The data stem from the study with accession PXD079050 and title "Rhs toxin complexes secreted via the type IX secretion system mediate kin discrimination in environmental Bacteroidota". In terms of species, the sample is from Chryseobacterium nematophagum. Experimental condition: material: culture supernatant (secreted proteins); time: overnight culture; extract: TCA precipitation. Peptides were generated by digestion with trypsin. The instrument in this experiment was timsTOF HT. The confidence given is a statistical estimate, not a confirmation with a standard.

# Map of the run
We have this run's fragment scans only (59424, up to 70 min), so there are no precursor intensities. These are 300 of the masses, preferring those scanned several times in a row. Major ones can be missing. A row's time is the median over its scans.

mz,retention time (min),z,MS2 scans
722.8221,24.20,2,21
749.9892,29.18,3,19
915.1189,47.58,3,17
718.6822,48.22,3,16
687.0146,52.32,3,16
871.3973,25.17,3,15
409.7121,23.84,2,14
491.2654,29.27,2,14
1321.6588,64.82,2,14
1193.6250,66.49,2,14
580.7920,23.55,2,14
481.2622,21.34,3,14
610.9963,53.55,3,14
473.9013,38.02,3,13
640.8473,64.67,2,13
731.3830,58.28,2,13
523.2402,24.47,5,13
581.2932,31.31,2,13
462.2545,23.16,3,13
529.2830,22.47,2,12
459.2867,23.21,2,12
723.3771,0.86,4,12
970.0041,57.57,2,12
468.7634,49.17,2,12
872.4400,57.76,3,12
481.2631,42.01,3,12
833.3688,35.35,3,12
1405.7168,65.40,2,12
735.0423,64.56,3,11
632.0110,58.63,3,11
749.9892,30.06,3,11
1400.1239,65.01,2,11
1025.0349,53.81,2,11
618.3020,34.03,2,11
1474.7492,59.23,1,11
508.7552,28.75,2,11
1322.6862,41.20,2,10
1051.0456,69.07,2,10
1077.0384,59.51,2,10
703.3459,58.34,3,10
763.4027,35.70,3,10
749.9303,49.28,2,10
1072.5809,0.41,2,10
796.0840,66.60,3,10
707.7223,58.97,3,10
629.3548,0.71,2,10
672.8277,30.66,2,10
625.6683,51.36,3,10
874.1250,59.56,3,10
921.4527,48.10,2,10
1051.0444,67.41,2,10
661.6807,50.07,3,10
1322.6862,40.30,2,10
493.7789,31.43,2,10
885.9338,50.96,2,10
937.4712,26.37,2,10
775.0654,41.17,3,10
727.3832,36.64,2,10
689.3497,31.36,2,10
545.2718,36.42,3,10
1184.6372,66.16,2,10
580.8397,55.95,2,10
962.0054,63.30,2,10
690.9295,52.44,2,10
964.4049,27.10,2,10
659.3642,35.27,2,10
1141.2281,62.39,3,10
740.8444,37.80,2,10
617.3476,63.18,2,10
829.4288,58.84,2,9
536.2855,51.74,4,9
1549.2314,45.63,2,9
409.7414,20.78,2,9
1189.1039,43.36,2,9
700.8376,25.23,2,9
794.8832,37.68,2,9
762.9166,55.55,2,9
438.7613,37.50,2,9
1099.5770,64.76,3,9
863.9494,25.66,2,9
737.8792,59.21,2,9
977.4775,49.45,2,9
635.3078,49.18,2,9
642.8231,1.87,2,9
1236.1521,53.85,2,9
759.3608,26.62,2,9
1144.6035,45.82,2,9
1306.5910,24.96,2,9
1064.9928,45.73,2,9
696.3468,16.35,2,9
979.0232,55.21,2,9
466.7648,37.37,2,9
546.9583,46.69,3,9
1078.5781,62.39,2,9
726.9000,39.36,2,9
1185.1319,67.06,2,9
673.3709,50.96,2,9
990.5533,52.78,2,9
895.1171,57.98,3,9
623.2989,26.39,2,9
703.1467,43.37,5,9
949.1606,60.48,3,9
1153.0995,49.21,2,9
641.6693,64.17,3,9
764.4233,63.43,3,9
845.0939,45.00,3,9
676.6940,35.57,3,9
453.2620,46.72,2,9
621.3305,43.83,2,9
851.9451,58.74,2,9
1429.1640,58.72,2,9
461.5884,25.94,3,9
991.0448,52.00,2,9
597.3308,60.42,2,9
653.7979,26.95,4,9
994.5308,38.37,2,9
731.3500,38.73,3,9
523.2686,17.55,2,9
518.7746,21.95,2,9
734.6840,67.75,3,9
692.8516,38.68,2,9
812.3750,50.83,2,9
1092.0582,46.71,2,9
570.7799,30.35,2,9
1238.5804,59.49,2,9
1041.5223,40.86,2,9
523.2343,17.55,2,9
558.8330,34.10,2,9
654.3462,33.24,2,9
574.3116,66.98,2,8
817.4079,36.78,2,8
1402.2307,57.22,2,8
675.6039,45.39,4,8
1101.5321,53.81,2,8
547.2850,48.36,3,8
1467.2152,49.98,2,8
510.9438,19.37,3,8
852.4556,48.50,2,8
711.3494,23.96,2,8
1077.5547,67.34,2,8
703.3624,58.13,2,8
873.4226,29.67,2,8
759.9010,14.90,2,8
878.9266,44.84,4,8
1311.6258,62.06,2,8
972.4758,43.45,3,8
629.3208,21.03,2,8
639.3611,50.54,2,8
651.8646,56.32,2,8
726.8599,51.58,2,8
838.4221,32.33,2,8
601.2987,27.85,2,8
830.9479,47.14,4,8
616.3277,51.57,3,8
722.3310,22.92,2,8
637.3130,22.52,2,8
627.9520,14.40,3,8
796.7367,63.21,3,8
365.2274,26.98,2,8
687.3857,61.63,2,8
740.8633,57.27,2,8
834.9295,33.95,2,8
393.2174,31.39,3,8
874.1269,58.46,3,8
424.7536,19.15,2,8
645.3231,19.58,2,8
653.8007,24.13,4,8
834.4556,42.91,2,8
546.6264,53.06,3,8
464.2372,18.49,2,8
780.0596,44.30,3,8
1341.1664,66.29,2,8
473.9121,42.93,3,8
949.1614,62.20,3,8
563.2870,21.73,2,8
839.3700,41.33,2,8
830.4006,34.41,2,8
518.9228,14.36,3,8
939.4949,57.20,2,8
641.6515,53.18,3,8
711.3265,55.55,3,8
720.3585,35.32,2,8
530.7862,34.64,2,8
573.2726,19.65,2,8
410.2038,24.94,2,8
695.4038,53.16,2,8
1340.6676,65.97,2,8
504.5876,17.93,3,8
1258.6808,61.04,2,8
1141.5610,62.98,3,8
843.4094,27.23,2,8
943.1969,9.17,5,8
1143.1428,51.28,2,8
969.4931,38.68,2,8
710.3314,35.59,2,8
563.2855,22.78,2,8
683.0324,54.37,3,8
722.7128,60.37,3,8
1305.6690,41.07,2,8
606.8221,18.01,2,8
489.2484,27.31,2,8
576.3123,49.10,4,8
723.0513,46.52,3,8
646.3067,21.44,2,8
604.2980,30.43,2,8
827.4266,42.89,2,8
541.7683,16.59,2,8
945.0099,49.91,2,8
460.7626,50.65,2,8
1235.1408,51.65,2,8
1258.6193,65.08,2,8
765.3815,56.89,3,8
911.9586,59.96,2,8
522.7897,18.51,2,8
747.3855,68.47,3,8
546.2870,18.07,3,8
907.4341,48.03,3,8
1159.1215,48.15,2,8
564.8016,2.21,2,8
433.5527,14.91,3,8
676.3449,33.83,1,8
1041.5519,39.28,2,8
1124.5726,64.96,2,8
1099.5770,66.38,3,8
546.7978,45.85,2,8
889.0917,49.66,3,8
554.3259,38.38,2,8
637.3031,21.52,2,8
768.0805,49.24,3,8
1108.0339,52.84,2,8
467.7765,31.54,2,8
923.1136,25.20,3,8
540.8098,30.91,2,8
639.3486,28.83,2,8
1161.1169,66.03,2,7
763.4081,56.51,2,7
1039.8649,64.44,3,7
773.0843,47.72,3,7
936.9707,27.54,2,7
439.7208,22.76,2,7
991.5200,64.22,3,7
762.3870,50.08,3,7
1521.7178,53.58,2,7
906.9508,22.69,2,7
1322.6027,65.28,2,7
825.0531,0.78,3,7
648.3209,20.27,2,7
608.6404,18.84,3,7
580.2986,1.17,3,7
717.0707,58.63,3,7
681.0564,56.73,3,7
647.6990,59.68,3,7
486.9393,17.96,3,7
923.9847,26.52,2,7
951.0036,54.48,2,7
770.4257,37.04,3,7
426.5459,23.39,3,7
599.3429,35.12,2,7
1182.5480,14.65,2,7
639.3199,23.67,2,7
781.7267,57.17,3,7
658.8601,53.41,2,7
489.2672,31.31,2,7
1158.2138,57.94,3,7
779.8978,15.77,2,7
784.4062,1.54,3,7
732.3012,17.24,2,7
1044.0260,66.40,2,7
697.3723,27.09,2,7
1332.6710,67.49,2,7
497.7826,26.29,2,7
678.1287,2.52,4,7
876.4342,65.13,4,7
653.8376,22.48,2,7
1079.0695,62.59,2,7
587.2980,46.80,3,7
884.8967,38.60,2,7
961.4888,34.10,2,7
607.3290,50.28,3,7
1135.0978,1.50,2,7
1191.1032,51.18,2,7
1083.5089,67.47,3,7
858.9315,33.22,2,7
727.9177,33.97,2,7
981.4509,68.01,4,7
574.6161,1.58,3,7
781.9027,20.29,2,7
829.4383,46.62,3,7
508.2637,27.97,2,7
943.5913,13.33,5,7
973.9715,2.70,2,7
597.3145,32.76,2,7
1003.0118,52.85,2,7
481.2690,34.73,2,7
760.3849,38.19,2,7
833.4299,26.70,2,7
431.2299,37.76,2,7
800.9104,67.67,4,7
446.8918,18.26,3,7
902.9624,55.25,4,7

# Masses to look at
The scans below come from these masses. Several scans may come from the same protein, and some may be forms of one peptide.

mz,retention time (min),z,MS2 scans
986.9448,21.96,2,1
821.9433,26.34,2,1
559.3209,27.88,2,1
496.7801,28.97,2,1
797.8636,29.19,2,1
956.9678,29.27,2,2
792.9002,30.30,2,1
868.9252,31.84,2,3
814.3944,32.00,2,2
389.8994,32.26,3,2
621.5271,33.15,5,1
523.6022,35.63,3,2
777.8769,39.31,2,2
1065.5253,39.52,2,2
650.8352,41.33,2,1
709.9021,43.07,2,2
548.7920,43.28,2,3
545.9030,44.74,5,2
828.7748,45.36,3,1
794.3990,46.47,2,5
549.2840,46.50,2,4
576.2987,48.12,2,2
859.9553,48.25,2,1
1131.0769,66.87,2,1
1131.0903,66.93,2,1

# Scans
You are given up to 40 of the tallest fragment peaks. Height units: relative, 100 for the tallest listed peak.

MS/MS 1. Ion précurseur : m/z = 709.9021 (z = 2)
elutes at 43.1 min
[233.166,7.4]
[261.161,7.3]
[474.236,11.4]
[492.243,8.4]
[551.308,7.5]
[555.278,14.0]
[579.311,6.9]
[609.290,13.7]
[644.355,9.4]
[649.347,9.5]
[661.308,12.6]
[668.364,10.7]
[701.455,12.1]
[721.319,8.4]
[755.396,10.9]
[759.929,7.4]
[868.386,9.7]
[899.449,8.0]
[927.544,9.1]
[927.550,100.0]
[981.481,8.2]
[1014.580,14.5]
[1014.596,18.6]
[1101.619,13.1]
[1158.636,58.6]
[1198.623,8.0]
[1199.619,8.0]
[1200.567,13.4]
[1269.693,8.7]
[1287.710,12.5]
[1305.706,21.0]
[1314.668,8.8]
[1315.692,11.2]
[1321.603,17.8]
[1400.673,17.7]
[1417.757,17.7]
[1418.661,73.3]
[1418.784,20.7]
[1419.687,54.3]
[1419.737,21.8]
Best hit: LFGSSPESQLIIK [99%]
From: Anthranilate synthase component 1 (D1631_12710, A0A3M7TGU4)
Annotated peaks: 701.455 (y6+), 927.550 (y8+), 1014.580 (y9+), 1101.619 (y10+), 551.308 (y10++), 1158.636 (y11+), 1305.706 (y12+), 261.161 (b2+), 492.243 (b5+), 1287.710 (y12-H2O+), 644.355 (y12-H2O++), 474.236 (b5-H2O+), 233.166 (a2+), 1418.784 (parent+), 555.278 (PESQL internal), 668.364 (PESQLI internal)

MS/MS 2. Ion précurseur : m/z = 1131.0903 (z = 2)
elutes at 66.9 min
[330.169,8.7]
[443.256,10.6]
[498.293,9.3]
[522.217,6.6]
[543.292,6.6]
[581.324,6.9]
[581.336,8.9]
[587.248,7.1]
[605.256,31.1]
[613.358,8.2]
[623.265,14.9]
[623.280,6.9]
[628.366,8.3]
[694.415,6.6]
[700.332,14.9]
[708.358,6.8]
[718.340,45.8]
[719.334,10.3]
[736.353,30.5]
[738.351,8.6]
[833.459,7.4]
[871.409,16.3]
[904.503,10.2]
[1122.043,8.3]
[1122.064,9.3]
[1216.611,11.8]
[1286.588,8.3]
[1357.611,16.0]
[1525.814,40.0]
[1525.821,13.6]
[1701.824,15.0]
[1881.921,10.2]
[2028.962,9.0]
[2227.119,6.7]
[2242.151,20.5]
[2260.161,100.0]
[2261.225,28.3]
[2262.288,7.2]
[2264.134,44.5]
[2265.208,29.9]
Best hit: DSFTATLPLVEEYTIGLTYK [90%]
From: Aromatic hydrocarbon degradation protein (D1632_02810, A0A3M7LDW7)
Annotated peaks: 581.324 (y5+), 694.415 (y6+), 1216.611 (y10+), 1525.814 (y13+), 522.217 (b5+), 623.265 (b6+), 736.353 (b7+), 605.256 (b6-H2O+), 718.340 (b7-H2O+), 708.358 (a7+), 1122.064 (parent-H2O++)

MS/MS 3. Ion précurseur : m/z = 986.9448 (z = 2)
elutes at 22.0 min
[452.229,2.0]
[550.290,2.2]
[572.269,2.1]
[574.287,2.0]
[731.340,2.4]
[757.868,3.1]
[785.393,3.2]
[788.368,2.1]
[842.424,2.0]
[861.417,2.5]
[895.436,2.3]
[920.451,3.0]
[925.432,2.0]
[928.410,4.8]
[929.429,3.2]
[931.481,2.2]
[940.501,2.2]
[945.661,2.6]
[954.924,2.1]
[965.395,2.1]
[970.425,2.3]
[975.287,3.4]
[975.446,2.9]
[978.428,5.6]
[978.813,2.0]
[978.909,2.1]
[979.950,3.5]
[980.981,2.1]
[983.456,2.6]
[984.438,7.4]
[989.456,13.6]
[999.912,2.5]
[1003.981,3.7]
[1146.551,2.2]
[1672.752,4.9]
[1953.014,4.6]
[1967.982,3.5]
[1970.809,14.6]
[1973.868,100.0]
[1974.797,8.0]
Best hit: DNAPHYQ(+0.98)HSHIGYNYR [80%]
From: GDP-perosamine synthase (D1631_06950, A0A3M7TDL3), if the peptide is right
Annotated peaks: 452.229 (y3+), 785.393 (y6+), 1146.551 (y9+), 788.368 (y12++), 1672.752 (y13+), 929.429 (y15++), 978.428 (parent-NH3++)

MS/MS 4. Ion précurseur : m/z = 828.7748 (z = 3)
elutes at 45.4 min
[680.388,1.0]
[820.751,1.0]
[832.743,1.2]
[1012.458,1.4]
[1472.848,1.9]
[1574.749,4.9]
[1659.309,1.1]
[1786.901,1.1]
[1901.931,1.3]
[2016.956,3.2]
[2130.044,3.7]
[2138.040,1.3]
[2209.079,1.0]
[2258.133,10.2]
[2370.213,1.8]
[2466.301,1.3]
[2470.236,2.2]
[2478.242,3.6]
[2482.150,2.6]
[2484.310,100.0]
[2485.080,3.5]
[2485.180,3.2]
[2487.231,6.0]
Best hit: IIKIDDVIPSHQITLETDYDR [90%]
From: Peptidylprolyl isomerase (D1632_14250, A0A3M7L9P6)
Annotated peaks: 1012.458 (y8+), 1574.749 (y13+), 1786.901 (y15+), 1901.931 (y16+), 2016.956 (y17+), 2130.044 (y18+), 2258.133 (y19+), 680.388 (b12++), 1472.848 (b13+), 2484.310 (parent+)

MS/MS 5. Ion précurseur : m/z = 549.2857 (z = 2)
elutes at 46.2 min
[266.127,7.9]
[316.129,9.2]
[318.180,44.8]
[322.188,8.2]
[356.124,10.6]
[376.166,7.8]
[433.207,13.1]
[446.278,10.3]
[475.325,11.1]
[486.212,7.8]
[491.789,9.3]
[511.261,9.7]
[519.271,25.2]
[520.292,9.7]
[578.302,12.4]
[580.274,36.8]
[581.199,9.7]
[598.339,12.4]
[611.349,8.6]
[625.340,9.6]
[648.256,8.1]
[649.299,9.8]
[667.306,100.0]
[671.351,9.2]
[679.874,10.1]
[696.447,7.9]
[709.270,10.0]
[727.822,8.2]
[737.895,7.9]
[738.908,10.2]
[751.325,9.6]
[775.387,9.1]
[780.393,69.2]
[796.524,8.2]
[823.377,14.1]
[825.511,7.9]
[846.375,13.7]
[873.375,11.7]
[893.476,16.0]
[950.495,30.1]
Best hit: FGILSFN(+0.98)GNK [70%]; or FGILSFNGN(+0.98)K [25%]
The fragments leave the site open.
From: GDP-perosamine synthase (D1631_06950, A0A3M7TDL3)
Annotated peaks, taking the likeliest candidate: 433.207 (y4+), 580.274 (y5+), 667.306 (y6+), 893.476 (y8+), 950.495 (y9+), 318.180 (b3+), 780.393 (b7+), 649.299 (y6-H2O+)

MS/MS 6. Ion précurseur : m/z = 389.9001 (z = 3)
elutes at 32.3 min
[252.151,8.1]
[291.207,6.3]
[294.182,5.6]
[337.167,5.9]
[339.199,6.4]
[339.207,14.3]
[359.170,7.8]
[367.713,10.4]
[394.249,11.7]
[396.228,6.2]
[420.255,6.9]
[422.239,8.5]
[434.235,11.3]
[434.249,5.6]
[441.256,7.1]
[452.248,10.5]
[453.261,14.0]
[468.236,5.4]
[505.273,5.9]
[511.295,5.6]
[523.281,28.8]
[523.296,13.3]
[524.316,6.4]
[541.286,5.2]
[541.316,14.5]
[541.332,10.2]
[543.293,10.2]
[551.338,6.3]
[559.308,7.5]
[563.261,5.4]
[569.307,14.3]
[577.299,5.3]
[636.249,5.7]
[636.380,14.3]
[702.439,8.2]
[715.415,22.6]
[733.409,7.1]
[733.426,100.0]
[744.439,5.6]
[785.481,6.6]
Best hit: AIIHPIAGTFK [99%]
From: Anthranilate synthase component 1 (D1631_12710, A0A3M7TGU4)
Annotated peaks: 294.182 (y2+), 452.248 (y4+), 523.281 (y5+), 636.380 (y6+), 733.426 (y7+), 511.295 (b10++), 434.235 (y4-H2O+), 505.273 (y5-H2O+), 715.415 (y7-H2O+)

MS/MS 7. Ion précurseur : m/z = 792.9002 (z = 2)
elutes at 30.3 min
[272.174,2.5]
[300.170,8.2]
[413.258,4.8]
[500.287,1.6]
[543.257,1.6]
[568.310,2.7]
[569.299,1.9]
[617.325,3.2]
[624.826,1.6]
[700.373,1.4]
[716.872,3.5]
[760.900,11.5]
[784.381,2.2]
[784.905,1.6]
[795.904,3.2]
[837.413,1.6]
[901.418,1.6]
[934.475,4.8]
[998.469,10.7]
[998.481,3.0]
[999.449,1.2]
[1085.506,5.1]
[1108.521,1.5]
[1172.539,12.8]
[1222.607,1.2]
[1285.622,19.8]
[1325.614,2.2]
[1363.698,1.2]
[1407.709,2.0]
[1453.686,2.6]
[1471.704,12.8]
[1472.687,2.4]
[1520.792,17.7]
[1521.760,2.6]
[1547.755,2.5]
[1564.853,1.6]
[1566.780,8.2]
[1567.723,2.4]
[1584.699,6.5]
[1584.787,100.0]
Best hit: IWLSSPHM(+15.99)GGNELK [99%]
From: GDP-perosamine synthase (D1631_06950, A0A3M7TDL3)
Annotated peaks: 617.325 (y6+), 901.418 (y8+), 998.469 (y9+), 1085.506 (y10+), 543.257 (y10++), 1172.539 (y11+), 1285.622 (y12+), 1471.704 (y13+), 300.170 (b2+), 413.258 (b3+), 500.287 (b4+), 934.475 (y9-CH4SO+), 1407.709 (y13-CH4SO+), 1453.686 (y13-H2O+), 272.174 (a2+), 760.900 (parent-CH4SO++), 784.381 (parent-NH3++), 1584.787 (parent+)

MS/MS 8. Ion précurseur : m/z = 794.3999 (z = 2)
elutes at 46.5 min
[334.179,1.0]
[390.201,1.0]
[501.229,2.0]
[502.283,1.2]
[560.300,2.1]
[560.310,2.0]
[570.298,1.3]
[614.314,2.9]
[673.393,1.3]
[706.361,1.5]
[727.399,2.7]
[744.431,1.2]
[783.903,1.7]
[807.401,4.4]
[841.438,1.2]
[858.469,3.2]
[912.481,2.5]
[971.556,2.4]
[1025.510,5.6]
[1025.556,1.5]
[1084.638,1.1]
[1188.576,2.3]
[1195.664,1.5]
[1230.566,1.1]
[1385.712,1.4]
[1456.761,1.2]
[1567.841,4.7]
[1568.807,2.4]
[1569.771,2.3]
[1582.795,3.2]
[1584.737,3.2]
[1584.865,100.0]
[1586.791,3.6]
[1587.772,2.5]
Best hit: LGTQYAFTEMISAR [90%]
From: Aromatic hydrocarbon degradation protein (D1632_02810, A0A3M7LDW7)
Annotated peaks: 706.361 (y6+), 807.401 (y7+), 1025.510 (y9+), 1188.576 (y10+)
Probably mixed in: KAADDILNALGIQDK [z=2] - 390.201 (y3+), 501.229 (b5+), 560.300 (y5+), 614.314 (b6+), 673.393 (y6+), 727.399 (b7+), 841.438 (b8+), 858.469 (y8+), 912.481 (b9+), 971.556 (y9+), 1025.556 (b10+), 1084.638 (y10+), 1195.664 (b12+), 1456.761 (y14+)

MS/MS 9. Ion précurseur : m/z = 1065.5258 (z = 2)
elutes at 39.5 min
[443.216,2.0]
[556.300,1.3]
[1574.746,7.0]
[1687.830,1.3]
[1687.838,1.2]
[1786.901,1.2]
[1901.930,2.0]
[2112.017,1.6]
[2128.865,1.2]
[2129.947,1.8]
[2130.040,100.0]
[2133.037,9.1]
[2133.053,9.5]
Relative to scan 4, this peptide measures about 354.27 Da lighter. Recurring here: scan 4's y13+, y15+ and y16+.
Best hit: IDDVIPSHQITLETDYDR [60%]
From: Peptidylprolyl isomerase (D1632_14250, A0A3M7L9P6), if the peptide is right
Annotated peaks: 1574.746 (y13+), 1687.830 (y14+), 1786.901 (y15+), 1901.930 (y16+), 443.216 (b4+), 556.300 (b5+), 2130.040 (parent+)

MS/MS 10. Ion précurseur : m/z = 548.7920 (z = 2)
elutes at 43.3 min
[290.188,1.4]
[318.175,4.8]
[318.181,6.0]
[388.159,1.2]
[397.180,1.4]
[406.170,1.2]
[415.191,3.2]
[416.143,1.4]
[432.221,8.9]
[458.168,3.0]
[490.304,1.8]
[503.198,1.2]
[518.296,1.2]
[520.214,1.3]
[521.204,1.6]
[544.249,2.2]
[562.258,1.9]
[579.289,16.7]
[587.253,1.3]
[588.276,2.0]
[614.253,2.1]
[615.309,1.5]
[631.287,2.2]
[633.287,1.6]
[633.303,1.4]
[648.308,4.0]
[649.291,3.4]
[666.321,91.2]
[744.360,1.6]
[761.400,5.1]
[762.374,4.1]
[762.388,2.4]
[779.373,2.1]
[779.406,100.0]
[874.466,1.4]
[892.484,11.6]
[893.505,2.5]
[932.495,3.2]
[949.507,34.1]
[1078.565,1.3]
Best hit: FGILSFNGNK [99%]
From: GDP-perosamine synthase (D1631_06950, A0A3M7TDL3)
Annotated peaks: 318.175 (y3+), 432.221 (y4+), 579.289 (y5+), 666.321 (y6+), 892.484 (y8+), 949.507 (y9+), 318.181 (b3+), 518.296 (b5+), 779.406 (b7+), 415.191 (y4-NH3+), 562.258 (y5-NH3+), 648.308 (y6-H2O+), 649.291 (y6-NH3+), 762.374 (y7-NH3+), 874.466 (y8-H2O+), 932.495 (y9-NH3+), 761.400 (b7-H2O+), 762.388 (b7-NH3+), 290.188 (a3+), 490.304 (a5+), 406.170 (SFNG internal)

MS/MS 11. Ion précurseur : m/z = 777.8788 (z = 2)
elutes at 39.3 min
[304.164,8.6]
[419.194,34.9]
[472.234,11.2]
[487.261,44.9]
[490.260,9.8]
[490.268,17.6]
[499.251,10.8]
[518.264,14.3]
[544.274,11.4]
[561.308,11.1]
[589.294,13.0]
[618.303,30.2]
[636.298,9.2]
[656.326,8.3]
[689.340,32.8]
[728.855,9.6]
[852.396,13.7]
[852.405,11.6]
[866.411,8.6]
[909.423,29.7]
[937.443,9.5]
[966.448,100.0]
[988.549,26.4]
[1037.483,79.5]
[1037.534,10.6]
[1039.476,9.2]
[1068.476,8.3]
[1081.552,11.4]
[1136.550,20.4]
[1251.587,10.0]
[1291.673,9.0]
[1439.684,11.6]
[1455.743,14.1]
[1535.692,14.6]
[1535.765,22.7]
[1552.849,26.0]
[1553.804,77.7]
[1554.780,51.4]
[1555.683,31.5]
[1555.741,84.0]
Best hit: FGVDVAGGYAMPQSR [99%]
From: Aromatic hydrocarbon degradation protein (D1632_02810, A0A3M7LDW7)
Annotated peaks: 487.261 (y4+), 618.303 (y5+), 689.340 (y6+), 852.405 (y7+), 909.423 (y8+), 966.448 (y9+), 1037.483 (y10+), 1136.550 (y11+), 1251.587 (y12+), 304.164 (b3+), 419.194 (b4+), 518.264 (b5+), 589.294 (b6+), 866.411 (b9+), 937.443 (b10+), 1068.476 (b11+), 490.268 (a5+), 561.308 (a6+)

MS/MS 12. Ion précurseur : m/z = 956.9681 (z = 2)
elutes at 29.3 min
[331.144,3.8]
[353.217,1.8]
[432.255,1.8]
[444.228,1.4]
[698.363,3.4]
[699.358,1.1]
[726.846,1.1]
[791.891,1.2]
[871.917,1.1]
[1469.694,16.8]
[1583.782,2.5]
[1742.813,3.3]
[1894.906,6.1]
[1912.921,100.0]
Best hit: GLC(+57.02)LPSGSNLTDHEKER [90%]
From: GDP-perosamine synthase (D1631_06950, A0A3M7TDL3)
Annotated peaks: 432.255 (y3+), 698.363 (y5+), 1469.694 (y13+), 791.891 (y14++), 1742.813 (y15+), 871.917 (y15++), 331.144 (b3+), 444.228 (b4+), 726.846 (y13-NH3++), 1912.921 (parent+)

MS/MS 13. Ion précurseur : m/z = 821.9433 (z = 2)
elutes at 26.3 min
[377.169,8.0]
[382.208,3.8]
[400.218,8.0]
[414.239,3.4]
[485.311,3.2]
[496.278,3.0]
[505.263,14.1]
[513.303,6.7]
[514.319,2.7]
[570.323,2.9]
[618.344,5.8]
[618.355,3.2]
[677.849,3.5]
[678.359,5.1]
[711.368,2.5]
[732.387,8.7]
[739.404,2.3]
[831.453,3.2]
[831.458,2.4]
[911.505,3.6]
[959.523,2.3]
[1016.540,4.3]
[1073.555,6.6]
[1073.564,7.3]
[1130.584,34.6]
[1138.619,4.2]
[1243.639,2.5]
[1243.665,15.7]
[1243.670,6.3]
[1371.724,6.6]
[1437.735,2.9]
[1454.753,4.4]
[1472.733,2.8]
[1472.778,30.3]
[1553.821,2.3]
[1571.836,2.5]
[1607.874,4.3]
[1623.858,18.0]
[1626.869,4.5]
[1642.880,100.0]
Best hit: AVTQLGGGQVNIKDDK [99%]
From: Aromatic hydrocarbon degradation protein (D1632_02810, A0A3M7LDW7)
Annotated peaks: 377.169 (y3+), 505.263 (y4+), 618.344 (y5+), 732.387 (y6+), 831.458 (y7+), 959.523 (y8+), 1016.540 (y9+), 1073.555 (y10+), 1130.584 (y11+), 1243.665 (y12+), 1371.724 (y13+), 1472.778 (y14+), 1571.836 (y15+), 400.218 (b4+), 513.303 (b5+), 570.323 (b6+), 911.505 (b10+), 1138.619 (b12+), 677.849 (y13-NH3++), 1454.753 (y14-H2O+), 1553.821 (y15-H2O+), 382.208 (b4-H2O+), 496.278 (b5-NH3+), 485.311 (a5+), 1642.880 (parent+)

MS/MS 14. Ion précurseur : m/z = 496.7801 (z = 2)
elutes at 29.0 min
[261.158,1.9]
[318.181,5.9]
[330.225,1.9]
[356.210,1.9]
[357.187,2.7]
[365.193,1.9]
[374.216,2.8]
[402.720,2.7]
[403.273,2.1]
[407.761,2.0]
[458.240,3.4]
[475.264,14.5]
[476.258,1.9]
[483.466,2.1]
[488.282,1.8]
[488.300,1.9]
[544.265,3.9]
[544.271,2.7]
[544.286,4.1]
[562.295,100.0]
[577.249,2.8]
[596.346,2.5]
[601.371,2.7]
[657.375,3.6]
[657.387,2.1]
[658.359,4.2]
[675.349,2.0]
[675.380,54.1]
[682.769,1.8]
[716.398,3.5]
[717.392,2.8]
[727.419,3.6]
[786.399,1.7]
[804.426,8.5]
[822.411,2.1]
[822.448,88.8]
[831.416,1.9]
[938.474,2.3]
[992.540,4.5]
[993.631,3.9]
Best hit: AVFLSTQAR [99%]
From: GDP-perosamine synthase (D1631_06950, A0A3M7TDL3)
Annotated peaks: 374.216 (y3+), 475.264 (y4+), 562.295 (y5+), 675.380 (y6+), 822.448 (y7+), 318.181 (b3+), 357.187 (y3-NH3+), 458.240 (y4-NH3+), 544.286 (y5-H2O+), 657.375 (y6-H2O+), 658.359 (y6-NH3+), 402.720 (y7-H2O++), 261.158 (FL internal)

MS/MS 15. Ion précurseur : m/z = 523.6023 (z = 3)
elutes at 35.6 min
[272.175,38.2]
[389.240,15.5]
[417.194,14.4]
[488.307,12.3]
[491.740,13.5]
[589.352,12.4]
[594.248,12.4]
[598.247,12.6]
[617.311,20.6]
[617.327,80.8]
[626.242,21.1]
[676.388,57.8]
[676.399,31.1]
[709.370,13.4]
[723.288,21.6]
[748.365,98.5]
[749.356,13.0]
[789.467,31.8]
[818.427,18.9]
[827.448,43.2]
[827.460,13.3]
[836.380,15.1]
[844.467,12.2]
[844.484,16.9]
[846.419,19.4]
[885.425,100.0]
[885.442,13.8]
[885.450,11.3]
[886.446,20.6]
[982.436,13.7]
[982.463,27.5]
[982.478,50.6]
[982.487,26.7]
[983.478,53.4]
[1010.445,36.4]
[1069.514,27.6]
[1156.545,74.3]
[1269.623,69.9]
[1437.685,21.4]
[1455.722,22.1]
Relative to scan 7, the neutral mass is about 16.00 Da lighter. The peaks in common include that scan's y6+. Moved by the same mass: that scan's y8+ to 885.425, y9+ to 982.478, y10+ to 1069.514, y11+ to 1156.545, y12+ to 1269.623.
Best hit: IWLSSPHMGGNELK [99%]
From: GDP-perosamine synthase (D1631_06950, A0A3M7TDL3)
Annotated peaks: 389.240 (y3+), 617.327 (y6+), 748.365 (y7+), 885.425 (y8+), 982.478 (y9+), 491.740 (y9++), 1069.514 (y10+), 1156.545 (y11+), 1269.623 (y12+), 1455.722 (y13+), 1437.685 (y13-H2O+), 272.175 (a2+), 594.248 (PHMGGN internal), 983.478 (y9+ iso1)

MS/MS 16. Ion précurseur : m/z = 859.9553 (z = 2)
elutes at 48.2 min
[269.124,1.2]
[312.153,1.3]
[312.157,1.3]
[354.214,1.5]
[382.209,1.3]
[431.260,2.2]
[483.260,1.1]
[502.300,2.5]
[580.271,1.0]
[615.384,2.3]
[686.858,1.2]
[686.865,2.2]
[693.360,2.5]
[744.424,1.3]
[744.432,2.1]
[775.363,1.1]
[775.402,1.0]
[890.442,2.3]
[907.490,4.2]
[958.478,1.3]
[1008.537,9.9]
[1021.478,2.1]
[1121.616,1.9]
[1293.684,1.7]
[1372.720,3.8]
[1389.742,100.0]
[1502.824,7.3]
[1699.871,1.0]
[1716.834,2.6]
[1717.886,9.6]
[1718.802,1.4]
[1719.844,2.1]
Best hit: ESIPGNITYELAGLNK [99%]
From: Peptidylprolyl isomerase (D1632_14250, A0A3M7L9P6)
Annotated peaks: 431.260 (y4+), 502.300 (y5+), 615.384 (y6+), 744.424 (y7+), 907.490 (y8+), 1008.537 (y9+), 1121.616 (y10+), 1389.742 (y13+), 1502.824 (y14+), 1372.720 (y13-NH3+), 686.858 (y13-NH3++), 312.157 (b3-H2O+), 580.271 (b6-H2O+), 693.360 (b7-H2O+), 269.124 (PGN internal), 382.209 (IPGN internal), 483.260 (PGNIT internal)

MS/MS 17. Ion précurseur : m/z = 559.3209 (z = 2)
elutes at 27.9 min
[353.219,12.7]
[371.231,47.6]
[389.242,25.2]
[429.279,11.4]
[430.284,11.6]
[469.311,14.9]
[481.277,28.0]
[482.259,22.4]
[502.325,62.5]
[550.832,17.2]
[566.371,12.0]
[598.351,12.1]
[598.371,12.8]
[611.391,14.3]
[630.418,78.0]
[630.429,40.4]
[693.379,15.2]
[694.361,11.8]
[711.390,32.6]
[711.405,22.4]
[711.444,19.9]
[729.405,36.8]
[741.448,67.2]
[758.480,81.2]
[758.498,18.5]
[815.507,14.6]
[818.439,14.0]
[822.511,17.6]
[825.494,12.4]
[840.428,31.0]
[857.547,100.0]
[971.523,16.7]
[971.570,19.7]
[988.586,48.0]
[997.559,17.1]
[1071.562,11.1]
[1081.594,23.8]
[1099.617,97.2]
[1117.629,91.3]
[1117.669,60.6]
Best hit: EMVQKLELK [99%]
From: Aromatic hydrocarbon degradation protein (D1632_02810, A0A3M7LDW7)
Annotated peaks: 389.242 (y3+), 502.325 (y4+), 630.418 (y5+), 758.480 (y6+), 857.547 (y7+), 429.279 (y7++), 988.586 (y8+), 729.405 (b6+), 971.523 (b8+), 371.231 (y3-H2O+), 741.448 (y6-NH3+), 971.570 (y8-NH3+), 711.390 (b6-H2O+), 840.428 (b7-H2O+), 1117.629 (parent+), 469.311 (VQKL internal)

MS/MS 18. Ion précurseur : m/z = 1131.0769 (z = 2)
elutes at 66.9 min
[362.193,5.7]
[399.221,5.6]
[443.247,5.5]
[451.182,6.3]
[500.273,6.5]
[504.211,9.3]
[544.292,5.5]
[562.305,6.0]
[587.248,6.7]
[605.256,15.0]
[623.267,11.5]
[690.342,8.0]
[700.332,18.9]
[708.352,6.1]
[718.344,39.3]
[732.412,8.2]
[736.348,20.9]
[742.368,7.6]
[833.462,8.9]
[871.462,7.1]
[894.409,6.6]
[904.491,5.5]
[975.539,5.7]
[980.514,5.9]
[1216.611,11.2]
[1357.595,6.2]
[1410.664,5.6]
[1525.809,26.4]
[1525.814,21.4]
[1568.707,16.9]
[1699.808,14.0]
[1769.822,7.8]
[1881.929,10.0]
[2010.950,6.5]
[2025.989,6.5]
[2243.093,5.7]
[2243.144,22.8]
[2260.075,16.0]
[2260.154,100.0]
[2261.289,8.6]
Same precursor as scan 2 and at about the same time. The peaks in common include scan 2's b6+, b7+, y10+ and y13+.
Best hit: DSFTATLPLVEEYTIGLTYK [60%]
From: Aromatic hydrocarbon degradation protein (D1632_02810, A0A3M7LDW7), if the peptide is right
Annotated peaks: 1216.611 (y10+), 1525.814 (y13+), 451.182 (b4+), 623.267 (b6+), 736.348 (b7+), 504.211 (b5-H2O+), 605.256 (b6-H2O+), 718.344 (b7-H2O+), 708.352 (a7+)

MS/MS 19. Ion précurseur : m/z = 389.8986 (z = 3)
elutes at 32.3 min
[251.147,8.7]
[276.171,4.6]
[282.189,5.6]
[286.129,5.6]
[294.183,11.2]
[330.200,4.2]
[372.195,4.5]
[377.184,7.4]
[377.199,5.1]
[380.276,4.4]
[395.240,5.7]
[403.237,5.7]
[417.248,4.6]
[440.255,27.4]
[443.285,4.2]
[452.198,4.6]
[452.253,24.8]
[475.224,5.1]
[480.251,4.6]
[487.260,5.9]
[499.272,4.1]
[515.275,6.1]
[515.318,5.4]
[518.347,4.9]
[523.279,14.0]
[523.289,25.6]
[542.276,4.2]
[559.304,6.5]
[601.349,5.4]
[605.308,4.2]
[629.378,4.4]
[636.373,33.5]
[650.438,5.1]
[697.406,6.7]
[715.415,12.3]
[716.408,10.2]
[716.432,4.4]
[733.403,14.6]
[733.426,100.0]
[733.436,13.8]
The same precursor as scan 6 and at about the same time. Recurring here: that scan's y2+, y4+, y5+, y6+ and y7+.
Best hit: AIIHPIAGTFK [90%]
From: Anthranilate synthase component 1 (D1631_12710, A0A3M7TGU4)
Annotated peaks: 294.183 (y2+), 452.253 (y4+), 523.289 (y5+), 636.373 (y6+), 733.426 (y7+), 276.171 (y2-H2O+), 715.415 (y7-H2O+), 377.184 (AGTF internal)

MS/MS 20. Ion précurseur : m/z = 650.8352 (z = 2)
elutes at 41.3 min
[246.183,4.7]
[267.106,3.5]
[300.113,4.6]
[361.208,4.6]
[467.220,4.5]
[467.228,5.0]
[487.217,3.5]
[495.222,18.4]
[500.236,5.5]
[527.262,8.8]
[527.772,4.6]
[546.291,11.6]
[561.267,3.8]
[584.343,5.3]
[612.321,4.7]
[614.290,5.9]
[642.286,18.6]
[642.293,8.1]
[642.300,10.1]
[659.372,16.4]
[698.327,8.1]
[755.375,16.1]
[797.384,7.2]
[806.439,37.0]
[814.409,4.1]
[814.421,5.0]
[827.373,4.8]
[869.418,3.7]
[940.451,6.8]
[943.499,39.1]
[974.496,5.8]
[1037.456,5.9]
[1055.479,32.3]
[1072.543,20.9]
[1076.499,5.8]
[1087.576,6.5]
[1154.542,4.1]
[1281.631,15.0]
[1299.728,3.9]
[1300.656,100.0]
Best hit: DLEHFLNADVK [99%]
From: GDP-perosamine synthase (D1631_06950, A0A3M7TDL3)
Annotated peaks: 246.183 (y2+), 361.208 (y3+), 546.291 (y5+), 659.372 (y6+), 806.439 (y7+), 943.499 (y8+), 1072.543 (y9+), 495.222 (b4+), 642.286 (b5+), 755.375 (b6+), 869.418 (b7+), 940.451 (b8+), 1055.479 (b9+), 1154.542 (b10+), 527.772 (y9-H2O++), 1037.456 (b9-H2O+), 467.228 (a4+), 614.290 (a5+), 1300.656 (parent+), 527.262 (LEHF internal)

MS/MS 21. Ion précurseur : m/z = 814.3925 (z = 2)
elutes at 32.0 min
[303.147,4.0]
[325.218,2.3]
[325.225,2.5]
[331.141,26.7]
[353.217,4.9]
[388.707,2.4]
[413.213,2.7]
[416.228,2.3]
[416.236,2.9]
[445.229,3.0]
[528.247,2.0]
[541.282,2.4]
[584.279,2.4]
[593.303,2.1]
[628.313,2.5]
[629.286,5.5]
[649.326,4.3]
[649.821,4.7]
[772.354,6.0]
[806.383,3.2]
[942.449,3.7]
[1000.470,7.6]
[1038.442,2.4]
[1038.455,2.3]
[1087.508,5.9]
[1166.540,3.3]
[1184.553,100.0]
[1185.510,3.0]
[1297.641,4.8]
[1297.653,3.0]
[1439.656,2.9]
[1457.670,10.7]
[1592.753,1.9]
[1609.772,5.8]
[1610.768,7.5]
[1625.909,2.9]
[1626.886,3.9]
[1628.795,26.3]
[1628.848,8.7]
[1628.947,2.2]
Compared with scan 12, this peptide measures about 285.15 Da lighter. Shared peaks include that scan's b3+. Shifted by that mass, divided by the ion's charge: scan 12's y5+ to 413.213 (y3+ here), y13+ to 1184.553 (y11+ here), y14++ to 649.326 (y12++ here), y15+ to 1457.670 (y13+ here).
Best hit: GLC(+57.02)LPSGSNLTDHEK [99%]
From: GDP-perosamine synthase (D1631_06950, A0A3M7TDL3)
Annotated peaks: 413.213 (y3+), 528.247 (y4+), 629.286 (y5+), 1000.470 (y9+), 1087.508 (y10+), 1184.553 (y11+), 1297.641 (y12+), 649.326 (y12++), 1457.670 (y13+), 331.141 (b3+), 541.282 (b5+), 628.313 (b6+), 772.354 (b8+), 1166.540 (y11-H2O+), 1439.656 (y13-H2O+), 303.147 (a3+)

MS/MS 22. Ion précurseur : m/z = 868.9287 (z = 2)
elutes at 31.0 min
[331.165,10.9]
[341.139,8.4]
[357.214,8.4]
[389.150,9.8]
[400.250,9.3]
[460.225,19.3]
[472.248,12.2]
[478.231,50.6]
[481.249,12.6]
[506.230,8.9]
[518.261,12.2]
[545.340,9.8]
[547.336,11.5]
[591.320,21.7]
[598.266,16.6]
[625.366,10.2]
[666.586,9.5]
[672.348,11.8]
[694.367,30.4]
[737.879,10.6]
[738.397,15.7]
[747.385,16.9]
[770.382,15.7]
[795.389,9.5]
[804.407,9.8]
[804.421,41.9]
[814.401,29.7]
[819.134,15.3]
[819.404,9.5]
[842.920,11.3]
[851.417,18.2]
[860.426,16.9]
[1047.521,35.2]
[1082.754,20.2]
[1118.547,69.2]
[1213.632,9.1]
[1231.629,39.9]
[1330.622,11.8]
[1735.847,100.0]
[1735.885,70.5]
Best hit: FN(+0.98)SGVIAGADGSDKIER [99%]
From: Peptidylprolyl isomerase (D1632_14250, A0A3M7L9P6)
Annotated peaks: 545.340 (y4+), 747.385 (y6+), 804.421 (y7+), 460.225 (y8++), 1047.521 (y10+), 1118.547 (y11+), 1231.629 (y12+), 694.367 (y14++), 737.879 (y15++), 795.389 (y16++), 506.230 (b5+), 1213.632 (y12-H2O+), 389.150 (b4-H2O+), 672.348 (b7-H2O+), 478.231 (a5+), 860.426 (parent-NH3++), 357.214 (DKI internal)

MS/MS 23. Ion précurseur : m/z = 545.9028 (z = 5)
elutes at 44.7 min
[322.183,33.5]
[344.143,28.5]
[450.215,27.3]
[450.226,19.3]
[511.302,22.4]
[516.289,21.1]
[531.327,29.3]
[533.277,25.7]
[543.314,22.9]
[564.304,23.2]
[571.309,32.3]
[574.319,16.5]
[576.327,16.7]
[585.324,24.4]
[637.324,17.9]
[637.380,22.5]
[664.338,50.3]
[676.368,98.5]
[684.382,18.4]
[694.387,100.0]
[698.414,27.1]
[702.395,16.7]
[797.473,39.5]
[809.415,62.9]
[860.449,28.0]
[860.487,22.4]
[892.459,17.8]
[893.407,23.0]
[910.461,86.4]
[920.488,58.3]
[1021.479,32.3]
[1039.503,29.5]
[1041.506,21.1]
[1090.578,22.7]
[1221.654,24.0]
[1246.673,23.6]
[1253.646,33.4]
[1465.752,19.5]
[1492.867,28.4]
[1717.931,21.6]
Best hit: IIKIDDVIPSHQITLETDYDRIK [90%]
From: Peptidylprolyl isomerase (D1632_14250, A0A3M7L9P6)
Annotated peaks: 531.327 (y4+), 694.387 (y5+), 809.415 (y6+), 910.461 (y7+), 1039.503 (y8+), 1253.646 (y10+), 698.414 (b6+), 797.473 (b7+), 860.449 (b22+++), 676.368 (y5-H2O+), 892.459 (y7-H2O+), 1021.479 (y8-H2O+), 344.143 (IDD internal), 664.338 (PSHQIT internal)

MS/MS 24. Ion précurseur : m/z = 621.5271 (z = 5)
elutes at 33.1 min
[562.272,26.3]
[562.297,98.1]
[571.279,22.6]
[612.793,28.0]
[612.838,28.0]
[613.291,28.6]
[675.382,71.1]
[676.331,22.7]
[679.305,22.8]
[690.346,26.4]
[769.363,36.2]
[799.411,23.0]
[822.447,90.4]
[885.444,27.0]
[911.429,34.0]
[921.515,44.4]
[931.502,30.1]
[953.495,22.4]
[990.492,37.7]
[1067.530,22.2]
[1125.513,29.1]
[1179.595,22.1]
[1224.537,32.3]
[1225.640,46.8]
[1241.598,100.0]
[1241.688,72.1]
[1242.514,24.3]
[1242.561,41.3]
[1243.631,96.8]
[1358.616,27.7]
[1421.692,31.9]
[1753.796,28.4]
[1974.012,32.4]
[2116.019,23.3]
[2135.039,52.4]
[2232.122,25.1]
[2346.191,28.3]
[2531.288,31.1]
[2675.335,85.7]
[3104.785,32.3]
Relative to scan 14, the neutral mass is about 2111.05 Da heavier. Shared peaks include scan 14's y5+, y6+ and y7+.
Best hit: IITTSGGGALVC(+57.02)HTQEDKDKAVFLSTQAR [90%]
From: GDP-perosamine synthase (D1631_06950, A0A3M7TDL3)
Annotated peaks: 562.297 (y5+), 675.382 (y6+), 822.447 (y7+), 921.515 (y8+), 1974.012 (y17+), 1067.530 (y18++), 2346.191 (y20+), 2531.288 (y23+), 2675.335 (y25+), 953.495 (b27+++), 2116.019 (y18-H2O+)

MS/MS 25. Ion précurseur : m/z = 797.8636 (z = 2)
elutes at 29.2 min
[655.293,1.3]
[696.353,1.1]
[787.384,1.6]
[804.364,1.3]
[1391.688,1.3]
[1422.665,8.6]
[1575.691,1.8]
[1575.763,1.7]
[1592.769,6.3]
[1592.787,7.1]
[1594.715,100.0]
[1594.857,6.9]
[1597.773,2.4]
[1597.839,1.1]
Best hit: GDITAAFDDEDNRR [60%]
From: Peptidylprolyl isomerase (D1632_14250, A0A3M7L9P6), if the peptide is right
Annotated peaks: 804.364 (y6+), 655.293 (y11++), 1422.665 (y12+), 1594.715 (parent+)

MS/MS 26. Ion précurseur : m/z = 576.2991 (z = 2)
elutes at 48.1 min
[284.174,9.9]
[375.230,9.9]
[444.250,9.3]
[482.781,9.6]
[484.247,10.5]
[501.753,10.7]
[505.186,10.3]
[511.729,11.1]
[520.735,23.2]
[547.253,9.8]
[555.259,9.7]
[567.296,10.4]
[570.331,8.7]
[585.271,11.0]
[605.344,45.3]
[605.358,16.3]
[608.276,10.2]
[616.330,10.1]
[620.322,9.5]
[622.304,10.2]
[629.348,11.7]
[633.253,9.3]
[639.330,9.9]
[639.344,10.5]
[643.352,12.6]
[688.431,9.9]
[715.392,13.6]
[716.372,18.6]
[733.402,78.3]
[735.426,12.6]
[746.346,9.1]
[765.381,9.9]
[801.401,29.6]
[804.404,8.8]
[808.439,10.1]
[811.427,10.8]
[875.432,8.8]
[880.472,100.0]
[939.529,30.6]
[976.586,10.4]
Best hit: GDVFQMVLSR [90%]
From: Anthranilate synthase component 1 (D1631_12710, A0A3M7TGU4)
Annotated peaks: 375.230 (y3+), 605.344 (y5+), 733.402 (y6+), 880.472 (y7+), 547.253 (b5+), 715.392 (y6-H2O+), 716.372 (y6-NH3+), 567.296 (parent-H2O++)

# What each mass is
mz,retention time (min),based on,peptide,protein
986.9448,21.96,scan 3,DNAPHYQ(+0.98)HSHIGYNYR (uncertain),"GDP-perosamine synthase (A0A3M7TDL3), if the peptide is right"
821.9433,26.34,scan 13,AVTQLGGGQVNIKDDK,Aromatic hydrocarbon degradation protein (A0A3M7LDW7)
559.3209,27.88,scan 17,EMVQKLELK,Aromatic hydrocarbon degradation protein (A0A3M7LDW7)
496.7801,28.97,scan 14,AVFLSTQAR,GDP-perosamine synthase (A0A3M7TDL3)
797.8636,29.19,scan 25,GDITAAFDDEDNRR (uncertain),"Peptidylprolyl isomerase (A0A3M7L9P6), if the peptide is right"
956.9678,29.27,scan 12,GLC(+57.02)LPSGSNLTDHEKER,GDP-perosamine synthase (A0A3M7TDL3)
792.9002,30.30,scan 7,IWLSSPHM(+15.99)GGNELK,GDP-perosamine synthase (A0A3M7TDL3)
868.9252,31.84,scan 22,FN(+0.98)SGVIAGADGSDKIER,Peptidylprolyl isomerase (A0A3M7L9P6)
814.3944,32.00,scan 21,GLC(+57.02)LPSGSNLTDHEK,GDP-perosamine synthase (A0A3M7TDL3)
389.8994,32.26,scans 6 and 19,AIIHPIAGTFK,Anthranilate synthase component 1 (A0A3M7TGU4)
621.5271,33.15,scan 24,IITTSGGGALVC(+57.02)HTQEDKDKAVFLSTQAR,GDP-perosamine synthase (A0A3M7TDL3)
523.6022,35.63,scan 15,IWLSSPHMGGNELK,GDP-perosamine synthase (A0A3M7TDL3)
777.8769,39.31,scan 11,FGVDVAGGYAMPQSR,Aromatic hydrocarbon degradation protein (A0A3M7LDW7)
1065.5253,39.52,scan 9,IDDVIPSHQITLETDYDR (uncertain),"Peptidylprolyl isomerase (A0A3M7L9P6), if the peptide is right"
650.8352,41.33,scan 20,DLEHFLNADVK,GDP-perosamine synthase (A0A3M7TDL3)
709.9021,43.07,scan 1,LFGSSPESQLIIK,Anthranilate synthase component 1 (A0A3M7TGU4)
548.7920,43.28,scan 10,FGILSFNGNK,GDP-perosamine synthase (A0A3M7TDL3)
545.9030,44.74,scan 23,IIKIDDVIPSHQITLETDYDRIK,Peptidylprolyl isomerase (A0A3M7L9P6)
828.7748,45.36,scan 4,IIKIDDVIPSHQITLETDYDR,Peptidylprolyl isomerase (A0A3M7L9P6)
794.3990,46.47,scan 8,LGTQYAFTEMISAR,Aromatic hydrocarbon degradation protein (A0A3M7LDW7)
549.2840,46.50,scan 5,FGILSFN(+0.98)GNK (site uncertain),GDP-perosamine synthase (A0A3M7TDL3)
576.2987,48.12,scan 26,GDVFQMVLSR,Anthranilate synthase component 1 (A0A3M7TGU4)
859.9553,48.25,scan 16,ESIPGNITYELAGLNK,Peptidylprolyl isomerase (A0A3M7L9P6)
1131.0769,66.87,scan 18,DSFTATLPLVEEYTIGLTYK (uncertain),"Aromatic hydrocarbon degradation protein (A0A3M7LDW7), if the peptide is right"
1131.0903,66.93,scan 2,DSFTATLPLVEEYTIGLTYK,Aromatic hydrocarbon degradation protein (A0A3M7LDW7)

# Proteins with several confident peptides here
- Scans 1, 6, 19 and 26: 3 peptides of Anthranilate synthase component 1 (D1631_12710, A0A3M7TGU4). These scans cover residues 223-232, 268-280 and 284-294 of its 474 residues.
- Scans 2, 8, 11, 13 and 17: 5 peptides of Aromatic hydrocarbon degradation protein (D1632_02810, A0A3M7LDW7). These scans cover residues 130-138, 172-187, 245-264, 318-331 and 369-383 of its 412 residues. Scan 18 may belong here too.
- Scans 4, 16, 22 and 23: 4 peptides of Peptidylprolyl isomerase (D1632_14250, A0A3M7L9P6). These scans cover residues 335-367 and 386-408 of its 455 residues. Scans 9 and 25 may belong here too.
- Scans 5, 7, 10, 12, 14, 15, 20, 21 and 24: 7 peptides of GDP-perosamine synthase (D1631_06950, A0A3M7TDL3). These scans cover residues 5-18, 42-52, 182-220 and 351-367 of its 378 residues. Scan 3 may belong here too.